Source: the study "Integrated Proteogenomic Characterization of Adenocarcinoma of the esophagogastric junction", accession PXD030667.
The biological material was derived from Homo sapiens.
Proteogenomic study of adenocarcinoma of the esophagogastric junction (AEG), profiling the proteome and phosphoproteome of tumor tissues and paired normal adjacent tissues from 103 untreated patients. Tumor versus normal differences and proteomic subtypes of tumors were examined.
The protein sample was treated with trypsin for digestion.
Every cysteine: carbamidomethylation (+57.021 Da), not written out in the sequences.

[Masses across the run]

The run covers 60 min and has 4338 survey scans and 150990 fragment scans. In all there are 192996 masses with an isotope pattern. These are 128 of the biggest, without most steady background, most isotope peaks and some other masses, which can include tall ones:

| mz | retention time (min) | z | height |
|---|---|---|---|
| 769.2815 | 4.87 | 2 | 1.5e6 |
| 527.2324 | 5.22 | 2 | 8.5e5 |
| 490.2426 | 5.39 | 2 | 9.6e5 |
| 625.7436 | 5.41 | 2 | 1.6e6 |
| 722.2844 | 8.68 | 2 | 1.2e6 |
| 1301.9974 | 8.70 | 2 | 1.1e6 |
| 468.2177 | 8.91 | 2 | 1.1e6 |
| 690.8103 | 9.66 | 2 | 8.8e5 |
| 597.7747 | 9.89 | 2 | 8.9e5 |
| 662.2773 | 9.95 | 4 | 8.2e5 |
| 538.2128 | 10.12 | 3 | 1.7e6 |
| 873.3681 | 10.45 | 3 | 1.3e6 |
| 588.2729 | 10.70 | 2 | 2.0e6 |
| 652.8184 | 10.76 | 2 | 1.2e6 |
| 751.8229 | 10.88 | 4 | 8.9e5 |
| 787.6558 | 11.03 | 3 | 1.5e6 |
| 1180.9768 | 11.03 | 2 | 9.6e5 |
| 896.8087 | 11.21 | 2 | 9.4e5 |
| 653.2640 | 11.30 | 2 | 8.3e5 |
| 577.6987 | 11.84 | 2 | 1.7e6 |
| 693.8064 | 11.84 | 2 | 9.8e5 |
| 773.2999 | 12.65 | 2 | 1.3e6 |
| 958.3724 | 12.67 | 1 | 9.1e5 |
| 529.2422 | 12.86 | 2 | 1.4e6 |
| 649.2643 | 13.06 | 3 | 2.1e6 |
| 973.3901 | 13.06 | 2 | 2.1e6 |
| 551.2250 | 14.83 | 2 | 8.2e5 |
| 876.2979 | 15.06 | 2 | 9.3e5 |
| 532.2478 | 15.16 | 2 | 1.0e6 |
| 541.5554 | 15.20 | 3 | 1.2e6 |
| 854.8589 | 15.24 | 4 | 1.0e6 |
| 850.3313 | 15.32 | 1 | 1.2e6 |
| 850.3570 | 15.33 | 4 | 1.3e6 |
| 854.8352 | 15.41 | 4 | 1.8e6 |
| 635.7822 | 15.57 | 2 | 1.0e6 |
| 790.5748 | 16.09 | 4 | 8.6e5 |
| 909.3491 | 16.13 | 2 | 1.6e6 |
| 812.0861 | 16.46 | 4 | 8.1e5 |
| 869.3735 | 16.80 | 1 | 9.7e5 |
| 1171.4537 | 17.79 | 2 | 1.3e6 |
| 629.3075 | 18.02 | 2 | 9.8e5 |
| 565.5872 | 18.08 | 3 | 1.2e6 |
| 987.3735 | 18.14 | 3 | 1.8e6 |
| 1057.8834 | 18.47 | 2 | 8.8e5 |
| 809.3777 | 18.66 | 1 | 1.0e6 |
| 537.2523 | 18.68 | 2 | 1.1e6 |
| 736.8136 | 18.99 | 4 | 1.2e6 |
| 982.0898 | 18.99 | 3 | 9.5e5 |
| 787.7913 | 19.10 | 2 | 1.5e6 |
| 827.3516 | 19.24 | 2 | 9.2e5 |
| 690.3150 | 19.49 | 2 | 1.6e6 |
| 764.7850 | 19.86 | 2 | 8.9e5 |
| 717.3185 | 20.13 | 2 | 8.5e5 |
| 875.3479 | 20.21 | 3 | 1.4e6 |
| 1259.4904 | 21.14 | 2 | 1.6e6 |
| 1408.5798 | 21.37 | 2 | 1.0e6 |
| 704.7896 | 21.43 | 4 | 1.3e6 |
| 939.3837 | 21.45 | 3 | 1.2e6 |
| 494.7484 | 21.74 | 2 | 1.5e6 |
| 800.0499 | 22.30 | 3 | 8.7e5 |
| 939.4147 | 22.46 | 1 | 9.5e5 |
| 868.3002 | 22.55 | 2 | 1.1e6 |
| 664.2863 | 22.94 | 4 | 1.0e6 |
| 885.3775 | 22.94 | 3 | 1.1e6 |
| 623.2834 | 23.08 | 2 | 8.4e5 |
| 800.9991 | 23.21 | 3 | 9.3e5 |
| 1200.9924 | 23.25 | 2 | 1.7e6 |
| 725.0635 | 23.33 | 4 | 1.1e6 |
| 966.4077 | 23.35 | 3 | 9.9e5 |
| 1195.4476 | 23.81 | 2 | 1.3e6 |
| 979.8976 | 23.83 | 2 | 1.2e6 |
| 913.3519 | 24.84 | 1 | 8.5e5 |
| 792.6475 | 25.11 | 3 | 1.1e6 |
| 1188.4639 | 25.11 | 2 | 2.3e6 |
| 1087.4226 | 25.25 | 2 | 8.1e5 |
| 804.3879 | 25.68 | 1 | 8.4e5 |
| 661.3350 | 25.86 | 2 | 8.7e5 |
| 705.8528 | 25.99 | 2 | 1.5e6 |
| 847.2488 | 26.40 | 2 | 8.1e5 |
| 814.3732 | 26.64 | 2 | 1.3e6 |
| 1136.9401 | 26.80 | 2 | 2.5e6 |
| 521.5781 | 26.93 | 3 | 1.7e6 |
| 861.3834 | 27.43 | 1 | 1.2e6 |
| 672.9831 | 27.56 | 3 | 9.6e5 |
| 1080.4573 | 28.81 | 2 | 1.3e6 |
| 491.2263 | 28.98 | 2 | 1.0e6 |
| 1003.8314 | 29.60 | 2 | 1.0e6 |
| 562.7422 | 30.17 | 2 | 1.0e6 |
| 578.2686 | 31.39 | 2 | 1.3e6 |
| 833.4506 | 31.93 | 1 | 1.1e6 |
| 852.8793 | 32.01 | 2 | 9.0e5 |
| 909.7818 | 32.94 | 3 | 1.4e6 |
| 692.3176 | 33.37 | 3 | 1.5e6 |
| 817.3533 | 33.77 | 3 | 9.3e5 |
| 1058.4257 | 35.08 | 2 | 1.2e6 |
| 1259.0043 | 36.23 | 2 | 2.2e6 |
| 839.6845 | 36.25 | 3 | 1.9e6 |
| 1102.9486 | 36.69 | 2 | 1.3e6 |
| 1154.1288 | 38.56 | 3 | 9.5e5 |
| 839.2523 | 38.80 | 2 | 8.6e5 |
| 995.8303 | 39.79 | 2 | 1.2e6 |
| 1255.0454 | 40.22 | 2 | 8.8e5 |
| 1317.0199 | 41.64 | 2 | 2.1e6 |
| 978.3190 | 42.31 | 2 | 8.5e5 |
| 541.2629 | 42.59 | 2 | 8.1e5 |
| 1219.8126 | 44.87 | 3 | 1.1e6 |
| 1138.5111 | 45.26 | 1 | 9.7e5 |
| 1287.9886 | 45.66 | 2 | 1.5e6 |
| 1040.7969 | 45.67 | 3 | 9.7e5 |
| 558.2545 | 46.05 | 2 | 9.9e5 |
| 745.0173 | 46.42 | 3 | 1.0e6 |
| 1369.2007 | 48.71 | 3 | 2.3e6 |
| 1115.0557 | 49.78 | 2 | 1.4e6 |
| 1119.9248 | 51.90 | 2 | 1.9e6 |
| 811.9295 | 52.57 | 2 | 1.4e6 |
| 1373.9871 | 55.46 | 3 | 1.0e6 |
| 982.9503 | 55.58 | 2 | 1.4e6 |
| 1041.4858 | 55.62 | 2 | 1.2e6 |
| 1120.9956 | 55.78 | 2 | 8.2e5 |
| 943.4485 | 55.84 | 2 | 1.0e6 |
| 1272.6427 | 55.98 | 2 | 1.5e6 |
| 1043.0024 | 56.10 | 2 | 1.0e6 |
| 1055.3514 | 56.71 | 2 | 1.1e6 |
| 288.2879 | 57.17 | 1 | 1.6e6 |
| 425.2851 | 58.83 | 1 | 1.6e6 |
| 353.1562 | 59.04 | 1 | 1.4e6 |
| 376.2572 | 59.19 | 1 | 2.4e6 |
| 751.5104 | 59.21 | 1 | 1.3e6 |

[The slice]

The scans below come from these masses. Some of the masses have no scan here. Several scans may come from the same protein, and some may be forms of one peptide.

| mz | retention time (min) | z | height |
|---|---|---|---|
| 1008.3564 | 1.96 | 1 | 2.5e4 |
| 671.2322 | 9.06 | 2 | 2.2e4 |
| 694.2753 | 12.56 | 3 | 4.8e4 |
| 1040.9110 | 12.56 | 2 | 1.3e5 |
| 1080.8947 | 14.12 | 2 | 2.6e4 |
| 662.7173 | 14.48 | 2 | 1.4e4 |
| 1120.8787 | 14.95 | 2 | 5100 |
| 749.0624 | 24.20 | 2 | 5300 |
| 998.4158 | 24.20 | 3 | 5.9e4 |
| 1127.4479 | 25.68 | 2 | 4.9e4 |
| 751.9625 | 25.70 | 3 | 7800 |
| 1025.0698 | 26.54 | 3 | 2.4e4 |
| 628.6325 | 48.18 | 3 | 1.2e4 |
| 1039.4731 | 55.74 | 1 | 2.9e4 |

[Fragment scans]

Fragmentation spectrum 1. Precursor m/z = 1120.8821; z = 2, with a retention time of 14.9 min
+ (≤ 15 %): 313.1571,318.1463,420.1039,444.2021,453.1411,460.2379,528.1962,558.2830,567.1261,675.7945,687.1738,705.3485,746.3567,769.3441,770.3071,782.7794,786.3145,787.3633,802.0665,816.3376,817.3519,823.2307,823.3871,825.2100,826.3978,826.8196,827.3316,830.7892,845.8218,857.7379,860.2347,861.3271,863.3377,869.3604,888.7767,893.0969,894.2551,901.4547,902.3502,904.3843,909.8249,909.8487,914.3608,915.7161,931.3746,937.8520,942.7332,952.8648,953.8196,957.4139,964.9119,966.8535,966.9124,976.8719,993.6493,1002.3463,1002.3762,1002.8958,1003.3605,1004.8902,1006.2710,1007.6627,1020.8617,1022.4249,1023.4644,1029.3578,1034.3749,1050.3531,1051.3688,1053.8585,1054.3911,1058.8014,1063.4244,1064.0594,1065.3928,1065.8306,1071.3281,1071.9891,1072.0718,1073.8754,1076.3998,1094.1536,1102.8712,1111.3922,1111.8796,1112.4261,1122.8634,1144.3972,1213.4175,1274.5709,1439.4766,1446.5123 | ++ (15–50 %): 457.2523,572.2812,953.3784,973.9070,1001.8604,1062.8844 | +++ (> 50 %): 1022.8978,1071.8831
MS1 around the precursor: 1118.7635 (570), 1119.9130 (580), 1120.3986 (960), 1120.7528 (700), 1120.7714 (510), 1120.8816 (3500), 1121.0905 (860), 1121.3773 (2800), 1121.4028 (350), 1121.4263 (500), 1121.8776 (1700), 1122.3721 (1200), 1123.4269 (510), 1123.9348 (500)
Match: AS[+79.9663]PSS[+79.9663]PGRQDS[+79.9663]DEDDGPQR
Confidence: uncertain, 40%
Close rivals: AS[+79.9663]PS[+79.9663]SPGRQDS[+79.9663]DEDDGPQR [outside chance, 15%]; AS[+79.9663]PS[+79.9663]S[+79.9663]PGRQDSDEDDGPQR [outside chance, 10%]; something else [outside chance, 35%]
The fragments leave the site open.
Assignments (top candidate):
457.2523	y4
572.2812	y5
816.3376	y7
931.3746	y8
1213.4175	y10
909.8249	y15 2+
1001.8604	y17 2+
687.1738	b6
914.3608	y8-NH3
952.8648	y17-H3PO4 2+
1071.8831	p-H3PO4 2+
1111.8796	p-H2O 2+

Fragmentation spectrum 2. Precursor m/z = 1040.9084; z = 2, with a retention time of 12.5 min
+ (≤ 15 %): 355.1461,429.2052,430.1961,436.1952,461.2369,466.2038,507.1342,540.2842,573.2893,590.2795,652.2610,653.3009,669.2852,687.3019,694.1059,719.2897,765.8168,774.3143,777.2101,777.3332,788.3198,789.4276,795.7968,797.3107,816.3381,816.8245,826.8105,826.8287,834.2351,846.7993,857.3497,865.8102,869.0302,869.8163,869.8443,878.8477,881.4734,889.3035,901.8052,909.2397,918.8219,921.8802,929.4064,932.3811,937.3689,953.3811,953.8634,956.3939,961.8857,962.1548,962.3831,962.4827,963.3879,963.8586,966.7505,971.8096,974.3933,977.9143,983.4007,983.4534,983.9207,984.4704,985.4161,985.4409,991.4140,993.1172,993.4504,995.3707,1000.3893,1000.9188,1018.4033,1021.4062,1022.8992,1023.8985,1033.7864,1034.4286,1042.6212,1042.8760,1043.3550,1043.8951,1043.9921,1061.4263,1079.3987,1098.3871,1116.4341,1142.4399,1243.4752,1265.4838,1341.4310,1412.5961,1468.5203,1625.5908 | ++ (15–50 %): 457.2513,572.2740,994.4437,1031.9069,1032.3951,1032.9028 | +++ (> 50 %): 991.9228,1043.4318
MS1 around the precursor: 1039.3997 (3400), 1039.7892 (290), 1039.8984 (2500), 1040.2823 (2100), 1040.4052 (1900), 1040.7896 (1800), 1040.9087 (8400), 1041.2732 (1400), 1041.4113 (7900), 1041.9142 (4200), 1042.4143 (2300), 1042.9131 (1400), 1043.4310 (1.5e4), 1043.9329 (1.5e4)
Match: ASPSSPGRQDS[+79.9663]DEDDGPQR
Confidence: secure, 99%
Assignments:
457.2513	y4
572.2740	y5
687.3019	y6
816.3381	y7
1098.3871	y9
869.8443	y15 2+
961.8857	y17 2+
430.1961	b5
983.4534	b10
1265.4838	b12
953.8634	b18 2+
669.2852	y6-H2O
1000.3893	y9-H3PO4
1243.4752	y11-H3PO4
777.3332	y14-H3PO4 2+
953.3811	y17-NH3 2+
956.3939	y18-H3PO4 2+
991.9228	p-H3PO4 2+
1031.9069	p-H2O 2+
1032.3951	p-NH3 2+
962.3831	y17 2+ M+1
1032.9028	p-NH3 2+ M+1

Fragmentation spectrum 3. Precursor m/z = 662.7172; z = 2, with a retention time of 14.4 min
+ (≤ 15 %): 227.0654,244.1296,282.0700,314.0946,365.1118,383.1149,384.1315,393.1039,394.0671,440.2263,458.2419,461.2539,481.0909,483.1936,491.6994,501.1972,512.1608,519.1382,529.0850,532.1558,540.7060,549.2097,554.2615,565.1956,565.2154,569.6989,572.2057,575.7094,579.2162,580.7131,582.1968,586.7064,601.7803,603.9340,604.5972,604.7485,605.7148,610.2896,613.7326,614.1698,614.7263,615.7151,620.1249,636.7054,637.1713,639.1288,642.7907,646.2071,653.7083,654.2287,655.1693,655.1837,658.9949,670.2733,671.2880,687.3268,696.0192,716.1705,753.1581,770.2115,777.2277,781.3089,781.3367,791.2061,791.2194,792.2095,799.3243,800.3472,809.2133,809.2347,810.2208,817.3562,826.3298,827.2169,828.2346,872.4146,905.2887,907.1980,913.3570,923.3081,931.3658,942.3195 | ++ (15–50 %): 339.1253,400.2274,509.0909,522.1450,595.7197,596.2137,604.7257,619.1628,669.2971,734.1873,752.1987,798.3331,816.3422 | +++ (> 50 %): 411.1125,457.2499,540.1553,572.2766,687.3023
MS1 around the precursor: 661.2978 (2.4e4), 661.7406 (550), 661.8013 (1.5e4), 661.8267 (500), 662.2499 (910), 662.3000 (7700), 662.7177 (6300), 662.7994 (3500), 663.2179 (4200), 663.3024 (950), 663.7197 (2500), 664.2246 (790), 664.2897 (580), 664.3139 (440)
Compared with scan 2, the neutral mass is about 756.38 Da lighter. Shared peaks include scan 2's y4, y5, y6 and y7. Shifted by that mass: that scan's b10 to 227.0654 (b2 here), b12 to 509.0909 (b4 here).
Match: [-17.0265]-QDS[+79.9663]DEDDGPQR
Confidence: secure, 99%
Assignments:
400.2274	y3
457.2499	y4
572.2766	y5
687.3023	y6
816.3422	y7
931.3658	y8
227.0654	b2
394.0671	b3
509.0909	b4
753.1581	b6
440.2263	y4-NH3
554.2615	y5-H2O
669.2971	y6-H2O
670.2733	y6-NH3
798.3331	y7-H2O
799.3243	y7-NH3
913.3570	y8-H2O
411.1125	b4-H3PO4
540.1553	b5-H3PO4
620.1249	b5-H2O
655.1837	b6-H3PO4
770.2115	b7-H3PO4
907.1980	b8-H2O
481.0909	a4
613.7326	p-H3PO4 2+
653.7083	p-H2O 2+

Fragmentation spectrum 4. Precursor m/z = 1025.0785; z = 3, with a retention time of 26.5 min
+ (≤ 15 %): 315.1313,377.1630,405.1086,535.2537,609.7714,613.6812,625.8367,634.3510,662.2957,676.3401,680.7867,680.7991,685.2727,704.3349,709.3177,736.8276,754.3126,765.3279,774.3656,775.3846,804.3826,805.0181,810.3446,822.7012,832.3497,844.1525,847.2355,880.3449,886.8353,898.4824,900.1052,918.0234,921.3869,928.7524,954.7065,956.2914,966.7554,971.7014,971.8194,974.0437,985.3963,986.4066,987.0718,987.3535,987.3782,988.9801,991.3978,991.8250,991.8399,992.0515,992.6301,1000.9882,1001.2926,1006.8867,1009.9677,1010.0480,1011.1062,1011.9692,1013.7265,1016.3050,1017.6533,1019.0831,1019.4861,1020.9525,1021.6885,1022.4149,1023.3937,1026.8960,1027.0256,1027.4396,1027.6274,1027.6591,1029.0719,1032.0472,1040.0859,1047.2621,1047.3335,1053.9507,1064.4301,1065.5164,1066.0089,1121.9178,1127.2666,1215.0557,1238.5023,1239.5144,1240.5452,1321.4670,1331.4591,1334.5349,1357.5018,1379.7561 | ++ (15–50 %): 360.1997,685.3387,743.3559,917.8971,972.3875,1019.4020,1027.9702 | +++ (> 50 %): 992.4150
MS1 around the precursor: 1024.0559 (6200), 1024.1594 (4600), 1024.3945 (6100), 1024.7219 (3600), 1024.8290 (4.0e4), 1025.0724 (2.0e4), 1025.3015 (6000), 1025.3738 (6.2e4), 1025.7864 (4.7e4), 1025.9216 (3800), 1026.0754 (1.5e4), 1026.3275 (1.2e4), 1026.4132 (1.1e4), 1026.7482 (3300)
Match: AS[+79.9663]PSS[+79.9663]PGRQDSDEDDGPQRVEEVDQGR
Confidence: outside chance, 20%
Close rivals: AS[+79.9663]PSSPGRQDS[+79.9663]DEDDGPQRVEEVDQGR [outside chance, 15%]; ASPSS[+79.9663]PGRQDS[+79.9663]DEDDGPQRVEEVDQGR [outside chance, 10%]; AS[+79.9663]PS[+79.9663]SPGRQDSDEDDGPQRVEEVDQGR [outside chance, 5%]; something else [uncertain, 50%]
The fragments leave the site open.
Assignments (top candidate):
360.1997	y3
685.3387	y12 2+
1357.5018	b24 2+
676.3401	y12-H2O 2+
992.4150	p-H3PO4 3+
1019.0831	p-H2O 3+
1019.4020	p-NH3 3+

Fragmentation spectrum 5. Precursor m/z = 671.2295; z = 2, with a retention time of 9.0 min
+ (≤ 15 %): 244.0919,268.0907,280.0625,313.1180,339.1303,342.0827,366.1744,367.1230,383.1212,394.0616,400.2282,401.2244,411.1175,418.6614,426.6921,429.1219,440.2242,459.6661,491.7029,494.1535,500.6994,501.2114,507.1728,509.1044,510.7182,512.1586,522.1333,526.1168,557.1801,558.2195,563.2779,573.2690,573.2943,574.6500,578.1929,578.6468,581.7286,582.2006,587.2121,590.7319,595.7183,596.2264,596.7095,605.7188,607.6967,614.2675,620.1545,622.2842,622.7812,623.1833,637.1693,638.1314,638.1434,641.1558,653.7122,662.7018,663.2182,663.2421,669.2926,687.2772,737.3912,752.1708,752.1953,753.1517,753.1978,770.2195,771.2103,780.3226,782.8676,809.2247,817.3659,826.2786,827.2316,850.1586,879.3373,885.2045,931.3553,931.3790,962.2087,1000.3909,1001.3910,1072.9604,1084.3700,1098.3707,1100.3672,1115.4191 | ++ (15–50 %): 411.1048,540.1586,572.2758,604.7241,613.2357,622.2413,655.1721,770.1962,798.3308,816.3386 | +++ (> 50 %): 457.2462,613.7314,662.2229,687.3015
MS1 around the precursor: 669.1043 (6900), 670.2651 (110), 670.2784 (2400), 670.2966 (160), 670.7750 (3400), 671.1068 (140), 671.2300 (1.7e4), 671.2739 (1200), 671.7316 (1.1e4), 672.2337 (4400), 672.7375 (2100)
Relative to scan 3, the neutral mass is about 17.02 Da heavier. The peaks in common include that scan's y3, y4, y5, y6, y7 and y8. Moved by the same mass: that scan's b2 to 244.0919, b4 to 526.1168, b6 to 770.1962.
Match: QDS[+79.9663]DEDDGPQR
Confidence: secure, 99%
Assignments:
400.2282	y3
457.2462	y4
572.2758	y5
687.3015	y6
816.3386	y7
931.3790	y8
1098.3707	y9
244.0919	b2
526.1168	b4
655.1721	b5
770.1962	b6
885.2045	b7
440.2242	y4-NH3
669.2926	y6-H2O
798.3308	y7-H2O
1000.3909	y9-H3PO4
500.6994	y9-H3PO4 2+
1115.4191	y10-H3PO4
558.2195	y10-H3PO4 2+
313.1180	b3-H3PO4
394.0616	b3-NH3
557.1801	b5-H3PO4
638.1314	b5-NH3
752.1708	b6-H2O
753.1517	b6-NH3
622.2413	p-H3PO4 2+
662.2229	p-H2O 2+

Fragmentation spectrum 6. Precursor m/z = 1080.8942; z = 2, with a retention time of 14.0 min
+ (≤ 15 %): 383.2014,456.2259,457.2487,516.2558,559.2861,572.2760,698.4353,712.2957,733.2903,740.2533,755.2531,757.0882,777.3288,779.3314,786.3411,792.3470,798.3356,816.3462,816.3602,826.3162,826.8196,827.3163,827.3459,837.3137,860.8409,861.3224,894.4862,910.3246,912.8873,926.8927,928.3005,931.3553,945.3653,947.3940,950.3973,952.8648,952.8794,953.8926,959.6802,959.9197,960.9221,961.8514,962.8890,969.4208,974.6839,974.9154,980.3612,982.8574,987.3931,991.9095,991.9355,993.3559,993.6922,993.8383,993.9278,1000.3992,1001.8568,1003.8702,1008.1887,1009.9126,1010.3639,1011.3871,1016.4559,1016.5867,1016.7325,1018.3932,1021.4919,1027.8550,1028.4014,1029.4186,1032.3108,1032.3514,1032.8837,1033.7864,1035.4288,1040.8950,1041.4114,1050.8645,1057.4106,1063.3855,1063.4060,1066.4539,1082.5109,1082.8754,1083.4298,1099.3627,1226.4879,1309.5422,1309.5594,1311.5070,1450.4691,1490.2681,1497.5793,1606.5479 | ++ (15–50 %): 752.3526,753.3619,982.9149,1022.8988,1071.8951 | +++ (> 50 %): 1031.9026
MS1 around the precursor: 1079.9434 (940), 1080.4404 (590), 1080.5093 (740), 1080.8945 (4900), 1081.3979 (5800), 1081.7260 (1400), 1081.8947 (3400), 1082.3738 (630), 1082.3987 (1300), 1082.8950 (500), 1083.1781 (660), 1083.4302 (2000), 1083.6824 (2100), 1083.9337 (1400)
Compared with scan 2, the neutral mass is about 79.97 Da heavier. The peaks in common include that scan's y4, y5 and y7. Shifted by that mass, divided by the ion's charge: that scan's b10 to 1063.4060, b18 2+ to 993.8383, y17 2+ to 1001.8568.
Match: ASPSS[+79.9663]PGRQDS[+79.9663]DEDDGPQR
Confidence: favoured, 80%
Close rivals: ASPS[+79.9663]SPGRQDS[+79.9663]DEDDGPQR [outside chance, 10%]; AS[+79.9663]PSSPGRQDS[+79.9663]DEDDGPQR [outside chance, 5%]
The fragments leave the site open.
Assignments (top candidate):
457.2487	y4
572.2760	y5
816.3462	y7
826.3162	y14 2+
1001.8568	y17 2+
1063.4060	b10
993.8383	b18 2+
383.2014	y3-NH3
798.3356	y7-H2O
1000.3992	y9-H3PO4
777.3288	y14-H3PO4 2+
952.8794	y17-H3PO4 2+
993.3559	y17-NH3 2+
931.3553	b9-NH3
1606.5479	b15-H3PO4
1031.9026	p-H3PO4 2+
1071.8951	p-H2O 2+
826.8196	y14 2+ M+1
827.3163	y14 2+ M+2

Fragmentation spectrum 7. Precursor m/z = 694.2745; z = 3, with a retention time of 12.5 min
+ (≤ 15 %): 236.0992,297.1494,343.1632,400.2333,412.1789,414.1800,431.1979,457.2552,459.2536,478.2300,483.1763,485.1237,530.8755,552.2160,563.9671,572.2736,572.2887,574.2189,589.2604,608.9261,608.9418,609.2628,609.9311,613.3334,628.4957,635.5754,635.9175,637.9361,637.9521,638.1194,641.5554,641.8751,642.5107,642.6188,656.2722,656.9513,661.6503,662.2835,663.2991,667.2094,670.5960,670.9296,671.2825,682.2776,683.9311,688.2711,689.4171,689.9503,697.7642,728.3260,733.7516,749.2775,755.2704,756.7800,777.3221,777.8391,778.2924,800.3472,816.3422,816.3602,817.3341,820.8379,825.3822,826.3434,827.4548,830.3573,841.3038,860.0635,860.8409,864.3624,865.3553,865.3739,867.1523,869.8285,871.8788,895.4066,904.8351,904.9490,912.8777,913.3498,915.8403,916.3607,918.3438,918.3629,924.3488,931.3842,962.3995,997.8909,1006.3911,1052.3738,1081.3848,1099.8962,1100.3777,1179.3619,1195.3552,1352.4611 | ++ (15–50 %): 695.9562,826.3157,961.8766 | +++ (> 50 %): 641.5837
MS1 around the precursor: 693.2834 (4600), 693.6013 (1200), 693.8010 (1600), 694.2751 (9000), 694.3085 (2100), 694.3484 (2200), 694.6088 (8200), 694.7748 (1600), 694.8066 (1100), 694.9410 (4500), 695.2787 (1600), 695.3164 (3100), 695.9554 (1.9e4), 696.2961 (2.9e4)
The same neutral mass as scan 2, in a different charge state and at about the same time. Recurring here: that scan's y4, y5, y7, y15 2+ and y17 2+.
Match: ASPSSPGRQDS[+79.9663]DEDDGPQR
Confidence: secure, 99%
Assignments:
400.2333	y3
457.2552	y4
572.2736	y5
816.3422	y7
931.3842	y8
749.2775	y12 2+
826.3157	y14 2+
869.8285	y15 2+
913.3498	y16 2+
961.8766	y17 2+
641.5837	y17 3+
670.5960	y18 3+
343.1632	b4
697.7642	b13 2+
755.2704	b14 2+
841.3038	b16 2+
777.3221	y14-H3PO4 2+
820.8379	y15-H3PO4 2+
860.8409	y15-H2O 2+
864.3624	y16-H3PO4 2+
904.8351	y16-NH3 2+
912.8777	y17-H3PO4 2+
412.1789	b5-H2O
688.2711	p-H2O 3+
670.9296	y18 3+ M+1

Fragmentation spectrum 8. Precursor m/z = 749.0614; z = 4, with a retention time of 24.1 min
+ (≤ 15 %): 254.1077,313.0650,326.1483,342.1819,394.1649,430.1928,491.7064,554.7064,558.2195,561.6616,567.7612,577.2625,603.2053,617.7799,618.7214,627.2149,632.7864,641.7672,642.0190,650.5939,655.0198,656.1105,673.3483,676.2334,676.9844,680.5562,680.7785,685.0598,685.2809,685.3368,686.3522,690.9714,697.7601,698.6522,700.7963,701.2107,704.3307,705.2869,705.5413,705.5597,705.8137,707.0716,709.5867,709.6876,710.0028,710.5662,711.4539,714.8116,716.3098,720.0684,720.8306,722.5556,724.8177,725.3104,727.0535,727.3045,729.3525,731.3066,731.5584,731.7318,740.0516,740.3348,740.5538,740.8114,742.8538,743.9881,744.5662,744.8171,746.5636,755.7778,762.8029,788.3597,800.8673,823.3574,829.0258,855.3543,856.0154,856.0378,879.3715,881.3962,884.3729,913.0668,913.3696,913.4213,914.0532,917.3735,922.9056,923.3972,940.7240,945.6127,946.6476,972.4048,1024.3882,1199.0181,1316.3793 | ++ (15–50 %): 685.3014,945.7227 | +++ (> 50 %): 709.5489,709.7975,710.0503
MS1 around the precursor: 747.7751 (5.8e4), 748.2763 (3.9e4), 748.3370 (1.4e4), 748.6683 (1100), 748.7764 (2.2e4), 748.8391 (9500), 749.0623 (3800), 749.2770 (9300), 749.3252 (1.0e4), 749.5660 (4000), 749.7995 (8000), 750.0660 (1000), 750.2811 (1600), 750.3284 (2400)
Match: AS[+79.9663]PSSPGRQDSDEDDGPQRVEEVDQGR
Confidence: outside chance, 20%
Close rivals: ASPSS[+79.9663]PGRQDSDEDDGPQRVEEVDQGR [outside chance, 15%]; ASPSSPGRQDS[+79.9663]DEDDGPQRVEEVDQGR [outside chance, 15%]; ASPS[+79.9663]SPGRQDSDEDDGPQRVEEVDQGR [outside chance, 5%]; something else [uncertain, 45%]
The fragments leave the site open.
Assignments (top candidate):
685.3368	y12 2+
742.8538	y13 2+
725.3104	y19 3+
731.3066	y26 4+
697.7601	b13 2+
913.4213	y8-H2O
744.5662	p-H2O 4+
744.8171	p-NH3 4+
731.5584	y26 4+ M+1

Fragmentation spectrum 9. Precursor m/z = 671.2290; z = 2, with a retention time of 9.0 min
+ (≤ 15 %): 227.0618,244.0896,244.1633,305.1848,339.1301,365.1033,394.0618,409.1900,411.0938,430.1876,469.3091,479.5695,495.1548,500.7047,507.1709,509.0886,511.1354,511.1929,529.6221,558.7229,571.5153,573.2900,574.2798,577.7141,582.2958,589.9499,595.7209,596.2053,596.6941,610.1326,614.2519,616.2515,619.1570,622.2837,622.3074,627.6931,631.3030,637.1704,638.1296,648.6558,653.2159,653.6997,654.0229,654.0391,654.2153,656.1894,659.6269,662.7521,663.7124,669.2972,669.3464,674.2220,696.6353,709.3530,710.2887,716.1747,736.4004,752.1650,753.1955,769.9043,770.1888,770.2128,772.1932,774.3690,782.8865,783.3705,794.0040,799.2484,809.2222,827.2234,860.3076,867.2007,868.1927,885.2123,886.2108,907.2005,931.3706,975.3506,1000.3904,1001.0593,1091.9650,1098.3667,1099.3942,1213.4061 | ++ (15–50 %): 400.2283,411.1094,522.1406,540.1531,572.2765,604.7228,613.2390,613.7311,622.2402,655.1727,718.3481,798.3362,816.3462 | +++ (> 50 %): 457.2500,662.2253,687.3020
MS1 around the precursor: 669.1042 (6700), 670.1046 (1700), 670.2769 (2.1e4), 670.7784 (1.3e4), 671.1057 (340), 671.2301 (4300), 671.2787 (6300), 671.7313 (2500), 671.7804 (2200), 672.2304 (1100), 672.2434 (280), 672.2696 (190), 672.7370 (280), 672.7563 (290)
Same precursor as scan 5 and at about the same time. Shared peaks include scan 5's b7, y3, y4, y5, y6, y7, y8 and y9.
Match: QDS[+79.9663]DEDDGPQR
Confidence: secure, 99%
Assignments:
400.2283	y3
457.2500	y4
572.2765	y5
687.3020	y6
816.3462	y7
931.3706	y8
1098.3667	y9
1213.4061	y10
244.0896	b2
411.0938	b3
770.1888	b6
885.2123	b7
669.2972	y6-H2O
798.3362	y7-H2O
1000.3904	y9-H3PO4
500.7047	y9-H3PO4 2+
394.0618	b3-NH3
509.0886	b4-NH3
638.1296	b5-NH3
867.2007	b7-H2O
868.1927	b7-NH3
622.2402	p-H3PO4 2+
662.2253	p-H2O 2+

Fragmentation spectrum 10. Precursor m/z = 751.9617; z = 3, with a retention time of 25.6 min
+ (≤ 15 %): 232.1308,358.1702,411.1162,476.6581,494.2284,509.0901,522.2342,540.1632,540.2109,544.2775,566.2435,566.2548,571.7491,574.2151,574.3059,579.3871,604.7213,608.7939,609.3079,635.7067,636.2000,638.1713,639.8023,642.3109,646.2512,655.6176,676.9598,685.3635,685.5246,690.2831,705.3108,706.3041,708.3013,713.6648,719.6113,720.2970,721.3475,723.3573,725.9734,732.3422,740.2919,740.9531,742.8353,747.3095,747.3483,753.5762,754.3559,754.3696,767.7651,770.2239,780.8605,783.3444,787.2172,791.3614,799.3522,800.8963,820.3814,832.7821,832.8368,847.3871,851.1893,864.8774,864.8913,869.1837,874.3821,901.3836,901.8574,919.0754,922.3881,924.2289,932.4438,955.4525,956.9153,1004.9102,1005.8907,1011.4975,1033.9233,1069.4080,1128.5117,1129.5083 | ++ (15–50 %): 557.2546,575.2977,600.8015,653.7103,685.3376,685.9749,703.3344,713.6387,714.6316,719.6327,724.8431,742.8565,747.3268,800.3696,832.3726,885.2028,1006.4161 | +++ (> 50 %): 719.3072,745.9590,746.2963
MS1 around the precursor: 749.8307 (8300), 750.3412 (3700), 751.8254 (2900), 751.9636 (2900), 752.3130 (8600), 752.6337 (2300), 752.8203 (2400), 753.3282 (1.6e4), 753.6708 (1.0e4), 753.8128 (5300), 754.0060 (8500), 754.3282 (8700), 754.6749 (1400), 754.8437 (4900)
Match: QDS[+79.9663]DEDDGPQRVEEVDQGR
Confidence: secure, 99%
Assignments:
703.3344	y6
832.3726	y7
544.2775	y9 2+
685.3376	y12 2+
742.8565	y13 2+
800.3696	y14 2+
864.8913	y15 2+
922.3881	y16 2+
1005.8907	y17 2+
885.2028	b7
557.2546	y5-NH3
791.3614	y14-H2O 2+
956.9153	y17-H3PO4 2+
509.0901	b4-NH3
787.2172	b7-H3PO4
924.2289	b8-H2O
653.7103	b11-NH3 2+
767.7651	b13-NH3 2+
719.3072	p-H3PO4 3+
745.9590	p-H2O 3+
746.2963	p-NH3 3+

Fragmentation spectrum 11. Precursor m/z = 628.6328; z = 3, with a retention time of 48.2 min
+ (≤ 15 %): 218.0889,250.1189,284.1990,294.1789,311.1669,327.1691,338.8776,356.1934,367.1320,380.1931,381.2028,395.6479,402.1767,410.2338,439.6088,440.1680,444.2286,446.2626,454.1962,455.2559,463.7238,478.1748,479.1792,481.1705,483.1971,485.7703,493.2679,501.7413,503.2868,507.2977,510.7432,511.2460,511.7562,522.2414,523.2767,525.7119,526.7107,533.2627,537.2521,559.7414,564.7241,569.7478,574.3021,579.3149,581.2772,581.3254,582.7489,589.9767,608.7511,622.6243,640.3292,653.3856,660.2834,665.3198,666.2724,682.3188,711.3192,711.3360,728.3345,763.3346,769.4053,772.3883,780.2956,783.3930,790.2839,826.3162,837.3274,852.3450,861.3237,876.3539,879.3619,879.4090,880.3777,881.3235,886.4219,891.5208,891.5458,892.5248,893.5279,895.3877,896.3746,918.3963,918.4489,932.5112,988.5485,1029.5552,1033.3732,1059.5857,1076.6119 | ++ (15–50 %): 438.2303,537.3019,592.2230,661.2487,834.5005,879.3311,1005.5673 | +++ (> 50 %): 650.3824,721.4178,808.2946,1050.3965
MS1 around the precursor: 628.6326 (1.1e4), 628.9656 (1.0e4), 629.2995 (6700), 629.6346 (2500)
Match: RS[+79.9663]PGGGSEANGLALVSGFK
Confidence: secure, 99%
Assignments:
294.1789	y2
438.2303	y4
537.3019	y5
650.3824	y6
721.4178	y7
834.5005	y8
891.5208	y9
446.2626	y9 2+
1005.5673	y10
503.2868	y10 2+
1076.6119	y11
478.1748	b4
592.2230	b6
808.2946	b8
879.3311	b9
440.1680	b9 2+
1050.3965	b11
988.5485	y10-NH3
1059.5857	y11-NH3
772.3883	y17-NH3 2+
581.2772	b7-H3PO4
661.2487	b7-H2O
790.2839	b8-H2O
395.6479	b8-H2O 2+
861.3237	b9-H2O
895.3877	b10-H3PO4
1033.3732	b11-NH3
533.2627	b12-H3PO4 2+
608.7511	b13-H2O 2+
780.2956	a8
622.6243	p-H2O 3+
356.1934	internal-ANGL

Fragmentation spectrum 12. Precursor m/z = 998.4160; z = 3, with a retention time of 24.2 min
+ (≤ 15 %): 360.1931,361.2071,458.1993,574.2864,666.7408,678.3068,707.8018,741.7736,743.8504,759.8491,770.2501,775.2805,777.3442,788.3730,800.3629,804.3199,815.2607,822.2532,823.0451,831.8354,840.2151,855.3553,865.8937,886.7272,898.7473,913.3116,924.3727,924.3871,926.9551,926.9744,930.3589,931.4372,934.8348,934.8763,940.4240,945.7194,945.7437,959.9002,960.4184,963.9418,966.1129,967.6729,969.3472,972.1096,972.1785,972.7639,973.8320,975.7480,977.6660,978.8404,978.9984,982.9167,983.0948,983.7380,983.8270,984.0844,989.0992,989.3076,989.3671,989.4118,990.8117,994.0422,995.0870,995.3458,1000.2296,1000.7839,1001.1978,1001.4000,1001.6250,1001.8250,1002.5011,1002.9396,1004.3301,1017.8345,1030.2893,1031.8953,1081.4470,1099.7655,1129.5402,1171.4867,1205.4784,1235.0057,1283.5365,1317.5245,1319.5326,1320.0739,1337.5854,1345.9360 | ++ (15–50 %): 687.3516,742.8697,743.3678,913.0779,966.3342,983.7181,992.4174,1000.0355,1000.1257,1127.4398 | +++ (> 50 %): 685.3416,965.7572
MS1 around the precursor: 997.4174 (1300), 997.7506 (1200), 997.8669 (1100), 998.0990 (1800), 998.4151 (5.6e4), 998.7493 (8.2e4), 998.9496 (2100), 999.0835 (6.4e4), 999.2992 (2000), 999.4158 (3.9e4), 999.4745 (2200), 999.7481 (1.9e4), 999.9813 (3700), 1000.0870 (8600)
Match: AS[+79.9663]PSSPGRQDSDEDDGPQRVEEVDQGR
Confidence: outside chance, 30%
Close rivals: ASPSSPGRQDS[+79.9663]DEDDGPQRVEEVDQGR [outside chance, 25%]; ASPSS[+79.9663]PGRQDSDEDDGPQRVEEVDQGR [outside chance, 25%]; ASPS[+79.9663]SPGRQDSDEDDGPQRVEEVDQGR [outside chance, 10%]
The fragments leave the site open.
Assignments (top candidate):
360.1931	y3
574.2864	y5
931.4372	y8
685.3416	y12 2+
742.8697	y13 2+
800.3629	y14 2+
1031.8953	b19 2+
1081.4470	b20 2+
1317.5245	b24 2+
458.1993	y4-NH3
930.3589	b9-H2O
982.9167	b19-H3PO4 2+
965.7572	p-H3PO4 3+
992.4174	p-H2O 3+
743.3678	y13 2+ M+1

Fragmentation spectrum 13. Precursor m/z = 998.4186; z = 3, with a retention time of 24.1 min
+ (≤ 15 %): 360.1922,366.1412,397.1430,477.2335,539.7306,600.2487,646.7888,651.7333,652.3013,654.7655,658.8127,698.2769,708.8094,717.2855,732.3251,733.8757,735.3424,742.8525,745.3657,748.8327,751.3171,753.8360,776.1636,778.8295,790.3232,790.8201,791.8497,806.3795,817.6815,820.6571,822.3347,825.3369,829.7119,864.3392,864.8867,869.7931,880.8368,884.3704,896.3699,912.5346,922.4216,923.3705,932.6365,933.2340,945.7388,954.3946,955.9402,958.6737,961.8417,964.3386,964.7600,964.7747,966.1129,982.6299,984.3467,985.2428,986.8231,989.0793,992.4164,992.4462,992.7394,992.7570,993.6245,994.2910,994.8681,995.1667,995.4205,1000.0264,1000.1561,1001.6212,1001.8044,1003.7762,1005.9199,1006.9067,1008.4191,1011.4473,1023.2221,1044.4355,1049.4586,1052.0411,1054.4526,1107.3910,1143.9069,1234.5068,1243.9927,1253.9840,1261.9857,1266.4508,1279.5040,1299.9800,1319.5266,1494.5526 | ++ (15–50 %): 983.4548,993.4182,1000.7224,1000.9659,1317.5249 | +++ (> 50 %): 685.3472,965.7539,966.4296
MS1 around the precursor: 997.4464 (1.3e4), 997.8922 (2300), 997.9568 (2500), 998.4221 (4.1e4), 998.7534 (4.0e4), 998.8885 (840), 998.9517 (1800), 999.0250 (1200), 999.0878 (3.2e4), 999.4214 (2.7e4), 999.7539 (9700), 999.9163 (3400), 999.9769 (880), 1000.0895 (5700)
Compared with scan 10, the neutral mass is about 739.37 Da heavier. The peaks in common include that scan's y12 2+, y13 2+ and y15 2+.
Match: ASPSSPGRQDS[+79.9663]DEDDGPQRVEEVDQGR
Confidence: uncertain, 60%
Close rivals: something else [uncertain, 40%]
Assignments:
360.1922	y3
685.3472	y12 2+
742.8525	y13 2+
864.8867	y15 2+
922.4216	y16 2+
1005.9199	y17 2+
983.4548	b10
1317.5249	b24 2+
791.8497	y14-NH3 2+
966.4296	b10-NH3
880.8368	b17-H2O 2+
965.7539	p-H3PO4 3+
992.4164	p-H2O 3+
992.7394	p-NH3 3+
992.7570	p-H2O 3+ M+1

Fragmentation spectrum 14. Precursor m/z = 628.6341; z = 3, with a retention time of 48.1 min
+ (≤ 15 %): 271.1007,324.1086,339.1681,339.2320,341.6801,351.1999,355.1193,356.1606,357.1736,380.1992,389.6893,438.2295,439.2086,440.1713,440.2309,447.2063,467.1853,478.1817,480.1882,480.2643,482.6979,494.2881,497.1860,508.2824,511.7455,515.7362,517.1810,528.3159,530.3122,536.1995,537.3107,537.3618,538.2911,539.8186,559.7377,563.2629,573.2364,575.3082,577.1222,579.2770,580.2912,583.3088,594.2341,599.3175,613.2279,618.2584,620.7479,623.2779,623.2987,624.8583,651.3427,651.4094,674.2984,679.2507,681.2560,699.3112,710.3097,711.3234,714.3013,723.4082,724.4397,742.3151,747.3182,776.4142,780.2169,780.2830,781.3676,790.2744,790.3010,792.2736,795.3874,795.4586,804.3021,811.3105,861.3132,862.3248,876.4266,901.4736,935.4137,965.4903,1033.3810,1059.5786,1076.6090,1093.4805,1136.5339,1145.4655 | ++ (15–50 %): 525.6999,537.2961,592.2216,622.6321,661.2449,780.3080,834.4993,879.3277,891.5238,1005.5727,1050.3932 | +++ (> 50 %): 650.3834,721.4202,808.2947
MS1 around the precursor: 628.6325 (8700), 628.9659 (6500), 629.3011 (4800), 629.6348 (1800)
Same precursor as scan 11 and at about the same time. Shared peaks include that scan's y4, y5, y6, y7, y8, y9, y10 and y11.
Match: RS[+79.9663]PGGGSEANGLALVSGFK
Confidence: secure, 99%
Assignments:
351.1999	y3
438.2295	y4
537.2961	y5
650.3834	y6
721.4202	y7
834.4993	y8
891.5238	y9
1005.5727	y10
1076.6090	y11
324.1086	b2
478.1817	b4
592.2216	b6
679.2507	b7
808.2947	b8
879.3277	b9
440.1713	b9 2+
497.1860	b10 2+
1050.3932	b11
525.6999	b11 2+
674.2984	b14 2+
494.2881	y10-H2O 2+
1059.5786	y11-NH3
380.1992	b4-H3PO4
661.2449	b7-H2O
710.3097	b8-H3PO4
790.2744	b8-H2O
781.3676	b9-H3PO4
861.3132	b9-H2O
1033.3810	b11-NH3
517.1810	b11-NH3 2+
1145.4655	b12-H2O
573.2364	b12-H2O 2+
1136.5339	b13-H3PO4
622.6321	p-H2O 3+

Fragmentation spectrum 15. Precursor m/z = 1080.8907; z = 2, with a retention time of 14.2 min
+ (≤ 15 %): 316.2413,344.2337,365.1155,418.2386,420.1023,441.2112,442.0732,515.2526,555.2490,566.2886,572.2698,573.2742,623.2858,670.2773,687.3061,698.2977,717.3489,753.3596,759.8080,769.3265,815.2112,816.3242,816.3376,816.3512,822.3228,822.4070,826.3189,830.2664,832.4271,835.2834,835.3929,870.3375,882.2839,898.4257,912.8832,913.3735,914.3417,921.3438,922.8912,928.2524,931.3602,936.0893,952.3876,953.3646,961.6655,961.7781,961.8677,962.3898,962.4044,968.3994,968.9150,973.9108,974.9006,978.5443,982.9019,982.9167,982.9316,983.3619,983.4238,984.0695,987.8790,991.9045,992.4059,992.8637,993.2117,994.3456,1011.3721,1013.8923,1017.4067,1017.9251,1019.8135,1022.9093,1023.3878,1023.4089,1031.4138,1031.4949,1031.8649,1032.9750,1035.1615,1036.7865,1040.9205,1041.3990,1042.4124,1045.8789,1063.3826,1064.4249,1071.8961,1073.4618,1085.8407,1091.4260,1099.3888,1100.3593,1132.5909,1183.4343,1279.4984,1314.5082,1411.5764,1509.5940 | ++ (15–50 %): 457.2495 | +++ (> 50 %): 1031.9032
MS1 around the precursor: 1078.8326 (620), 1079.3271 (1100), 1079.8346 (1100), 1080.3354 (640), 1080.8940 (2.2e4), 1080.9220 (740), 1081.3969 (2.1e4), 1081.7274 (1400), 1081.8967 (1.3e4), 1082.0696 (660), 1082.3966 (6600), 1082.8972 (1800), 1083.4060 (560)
Against scan 2, this peptide measures about 79.96 Da heavier. The peaks in common include that scan's y4, y5, y6, y7 and y17 2+.
Match: AS[+79.9663]PSSPGRQDS[+79.9663]DEDDGPQR
Confidence: favoured, 80%
Close rivals: something else [outside chance, 20%]
Assignments:
457.2495	y4
572.2698	y5
687.3061	y6
816.3512	y7
931.3602	y8
826.3189	y14 2+
961.8677	y17 2+
555.2490	y5-NH3
670.2773	y6-NH3
913.3735	y8-H2O
914.3417	y8-NH3
912.8832	y17-H3PO4 2+
953.3646	y17-NH3 2+
1031.9032	p-H3PO4 2+
1071.8961	p-H2O 2+

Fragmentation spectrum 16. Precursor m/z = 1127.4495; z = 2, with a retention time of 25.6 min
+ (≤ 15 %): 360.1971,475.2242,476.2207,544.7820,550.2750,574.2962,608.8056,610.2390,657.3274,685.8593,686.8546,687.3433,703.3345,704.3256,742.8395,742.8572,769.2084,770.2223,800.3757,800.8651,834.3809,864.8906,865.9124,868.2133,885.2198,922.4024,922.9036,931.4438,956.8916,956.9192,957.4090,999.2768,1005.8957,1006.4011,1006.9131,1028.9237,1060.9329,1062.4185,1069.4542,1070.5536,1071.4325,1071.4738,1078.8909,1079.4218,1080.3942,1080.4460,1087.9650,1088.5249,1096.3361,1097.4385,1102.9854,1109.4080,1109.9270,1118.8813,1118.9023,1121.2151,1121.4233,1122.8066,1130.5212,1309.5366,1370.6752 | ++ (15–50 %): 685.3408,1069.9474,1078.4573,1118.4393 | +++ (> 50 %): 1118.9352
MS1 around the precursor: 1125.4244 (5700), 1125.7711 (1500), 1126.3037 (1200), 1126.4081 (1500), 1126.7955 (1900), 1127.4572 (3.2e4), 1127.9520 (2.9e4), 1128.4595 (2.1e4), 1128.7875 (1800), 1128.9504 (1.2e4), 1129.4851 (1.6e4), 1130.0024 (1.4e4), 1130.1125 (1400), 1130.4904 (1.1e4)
The same neutral mass as scan 10, at another charge and at about the same time. Shared peaks include scan 10's b7, y6, y12 2+, y13 2+, y14 2+, y15 2+, y16 2+ and y17 2+.
Match: QDS[+79.9663]DEDDGPQRVEEVDQGR
Confidence: secure, 99%
Assignments:
360.1971	y3
475.2242	y4
574.2962	y5
703.3345	y6
931.4438	y8
685.3408	y12 2+
742.8572	y13 2+
800.3757	y14 2+
864.8906	y15 2+
922.4024	y16 2+
1005.8957	y17 2+
885.2198	b7
956.9192	y17-H3PO4 2+
1078.4573	p-H3PO4 2+
1118.4393	p-H2O 2+
1118.9352	p-NH3 2+
1006.4011	y17 2+ M+1

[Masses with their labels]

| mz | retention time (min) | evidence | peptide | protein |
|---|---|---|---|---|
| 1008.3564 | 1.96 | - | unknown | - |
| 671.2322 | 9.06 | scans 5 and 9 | QDS[+79.9663]DEDDGPQR | TJP3 |
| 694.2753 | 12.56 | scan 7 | ASPSSPGRQDS[+79.9663]DEDDGPQR | TJP3 |
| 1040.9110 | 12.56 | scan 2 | ASPSSPGRQDS[+79.9663]DEDDGPQR | TJP3 |
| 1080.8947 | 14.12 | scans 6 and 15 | ASPSS[+79.9663]PGRQDS[+79.9663]DEDDGPQR (site uncertain) | TJP3 |
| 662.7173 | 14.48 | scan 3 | [-17.0265]-QDS[+79.9663]DEDDGPQR | TJP3 |
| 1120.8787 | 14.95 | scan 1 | AS[+79.9663]PSS[+79.9663]PGRQDS[+79.9663]DEDDGPQR (only a guess) | TJP3, if the peptide is right |
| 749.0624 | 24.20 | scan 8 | AS[+79.9663]PSSPGRQDSDEDDGPQRVEEVDQGR (only a guess) | TJP3, if the peptide is right |
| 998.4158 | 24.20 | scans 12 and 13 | ASPSSPGRQDS[+79.9663]DEDDGPQRVEEVDQGR (uncertain) | TJP3, if the peptide is right |
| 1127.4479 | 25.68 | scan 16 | QDS[+79.9663]DEDDGPQRVEEVDQGR | TJP3 |
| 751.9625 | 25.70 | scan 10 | QDS[+79.9663]DEDDGPQRVEEVDQGR | TJP3 |
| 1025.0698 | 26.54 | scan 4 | AS[+79.9663]PSS[+79.9663]PGRQDSDEDDGPQRVEEVDQGR (only a guess) | TJP3, if the peptide is right |
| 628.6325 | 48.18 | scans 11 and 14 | RS[+79.9663]PGGGSEANGLALVSGFK | TJP3 |
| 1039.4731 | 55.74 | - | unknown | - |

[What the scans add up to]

- Scans 2, 3, 5, 6, 7, 9, 10, 11, 12, 14 and 16: 5 peptides of Tight junction protein ZO-3 (TJP3, O95049). These scans cover residues 102-128 and 163-181 of its 919 residues. Scans 1, 4, 8, 13 and 15 may belong here too.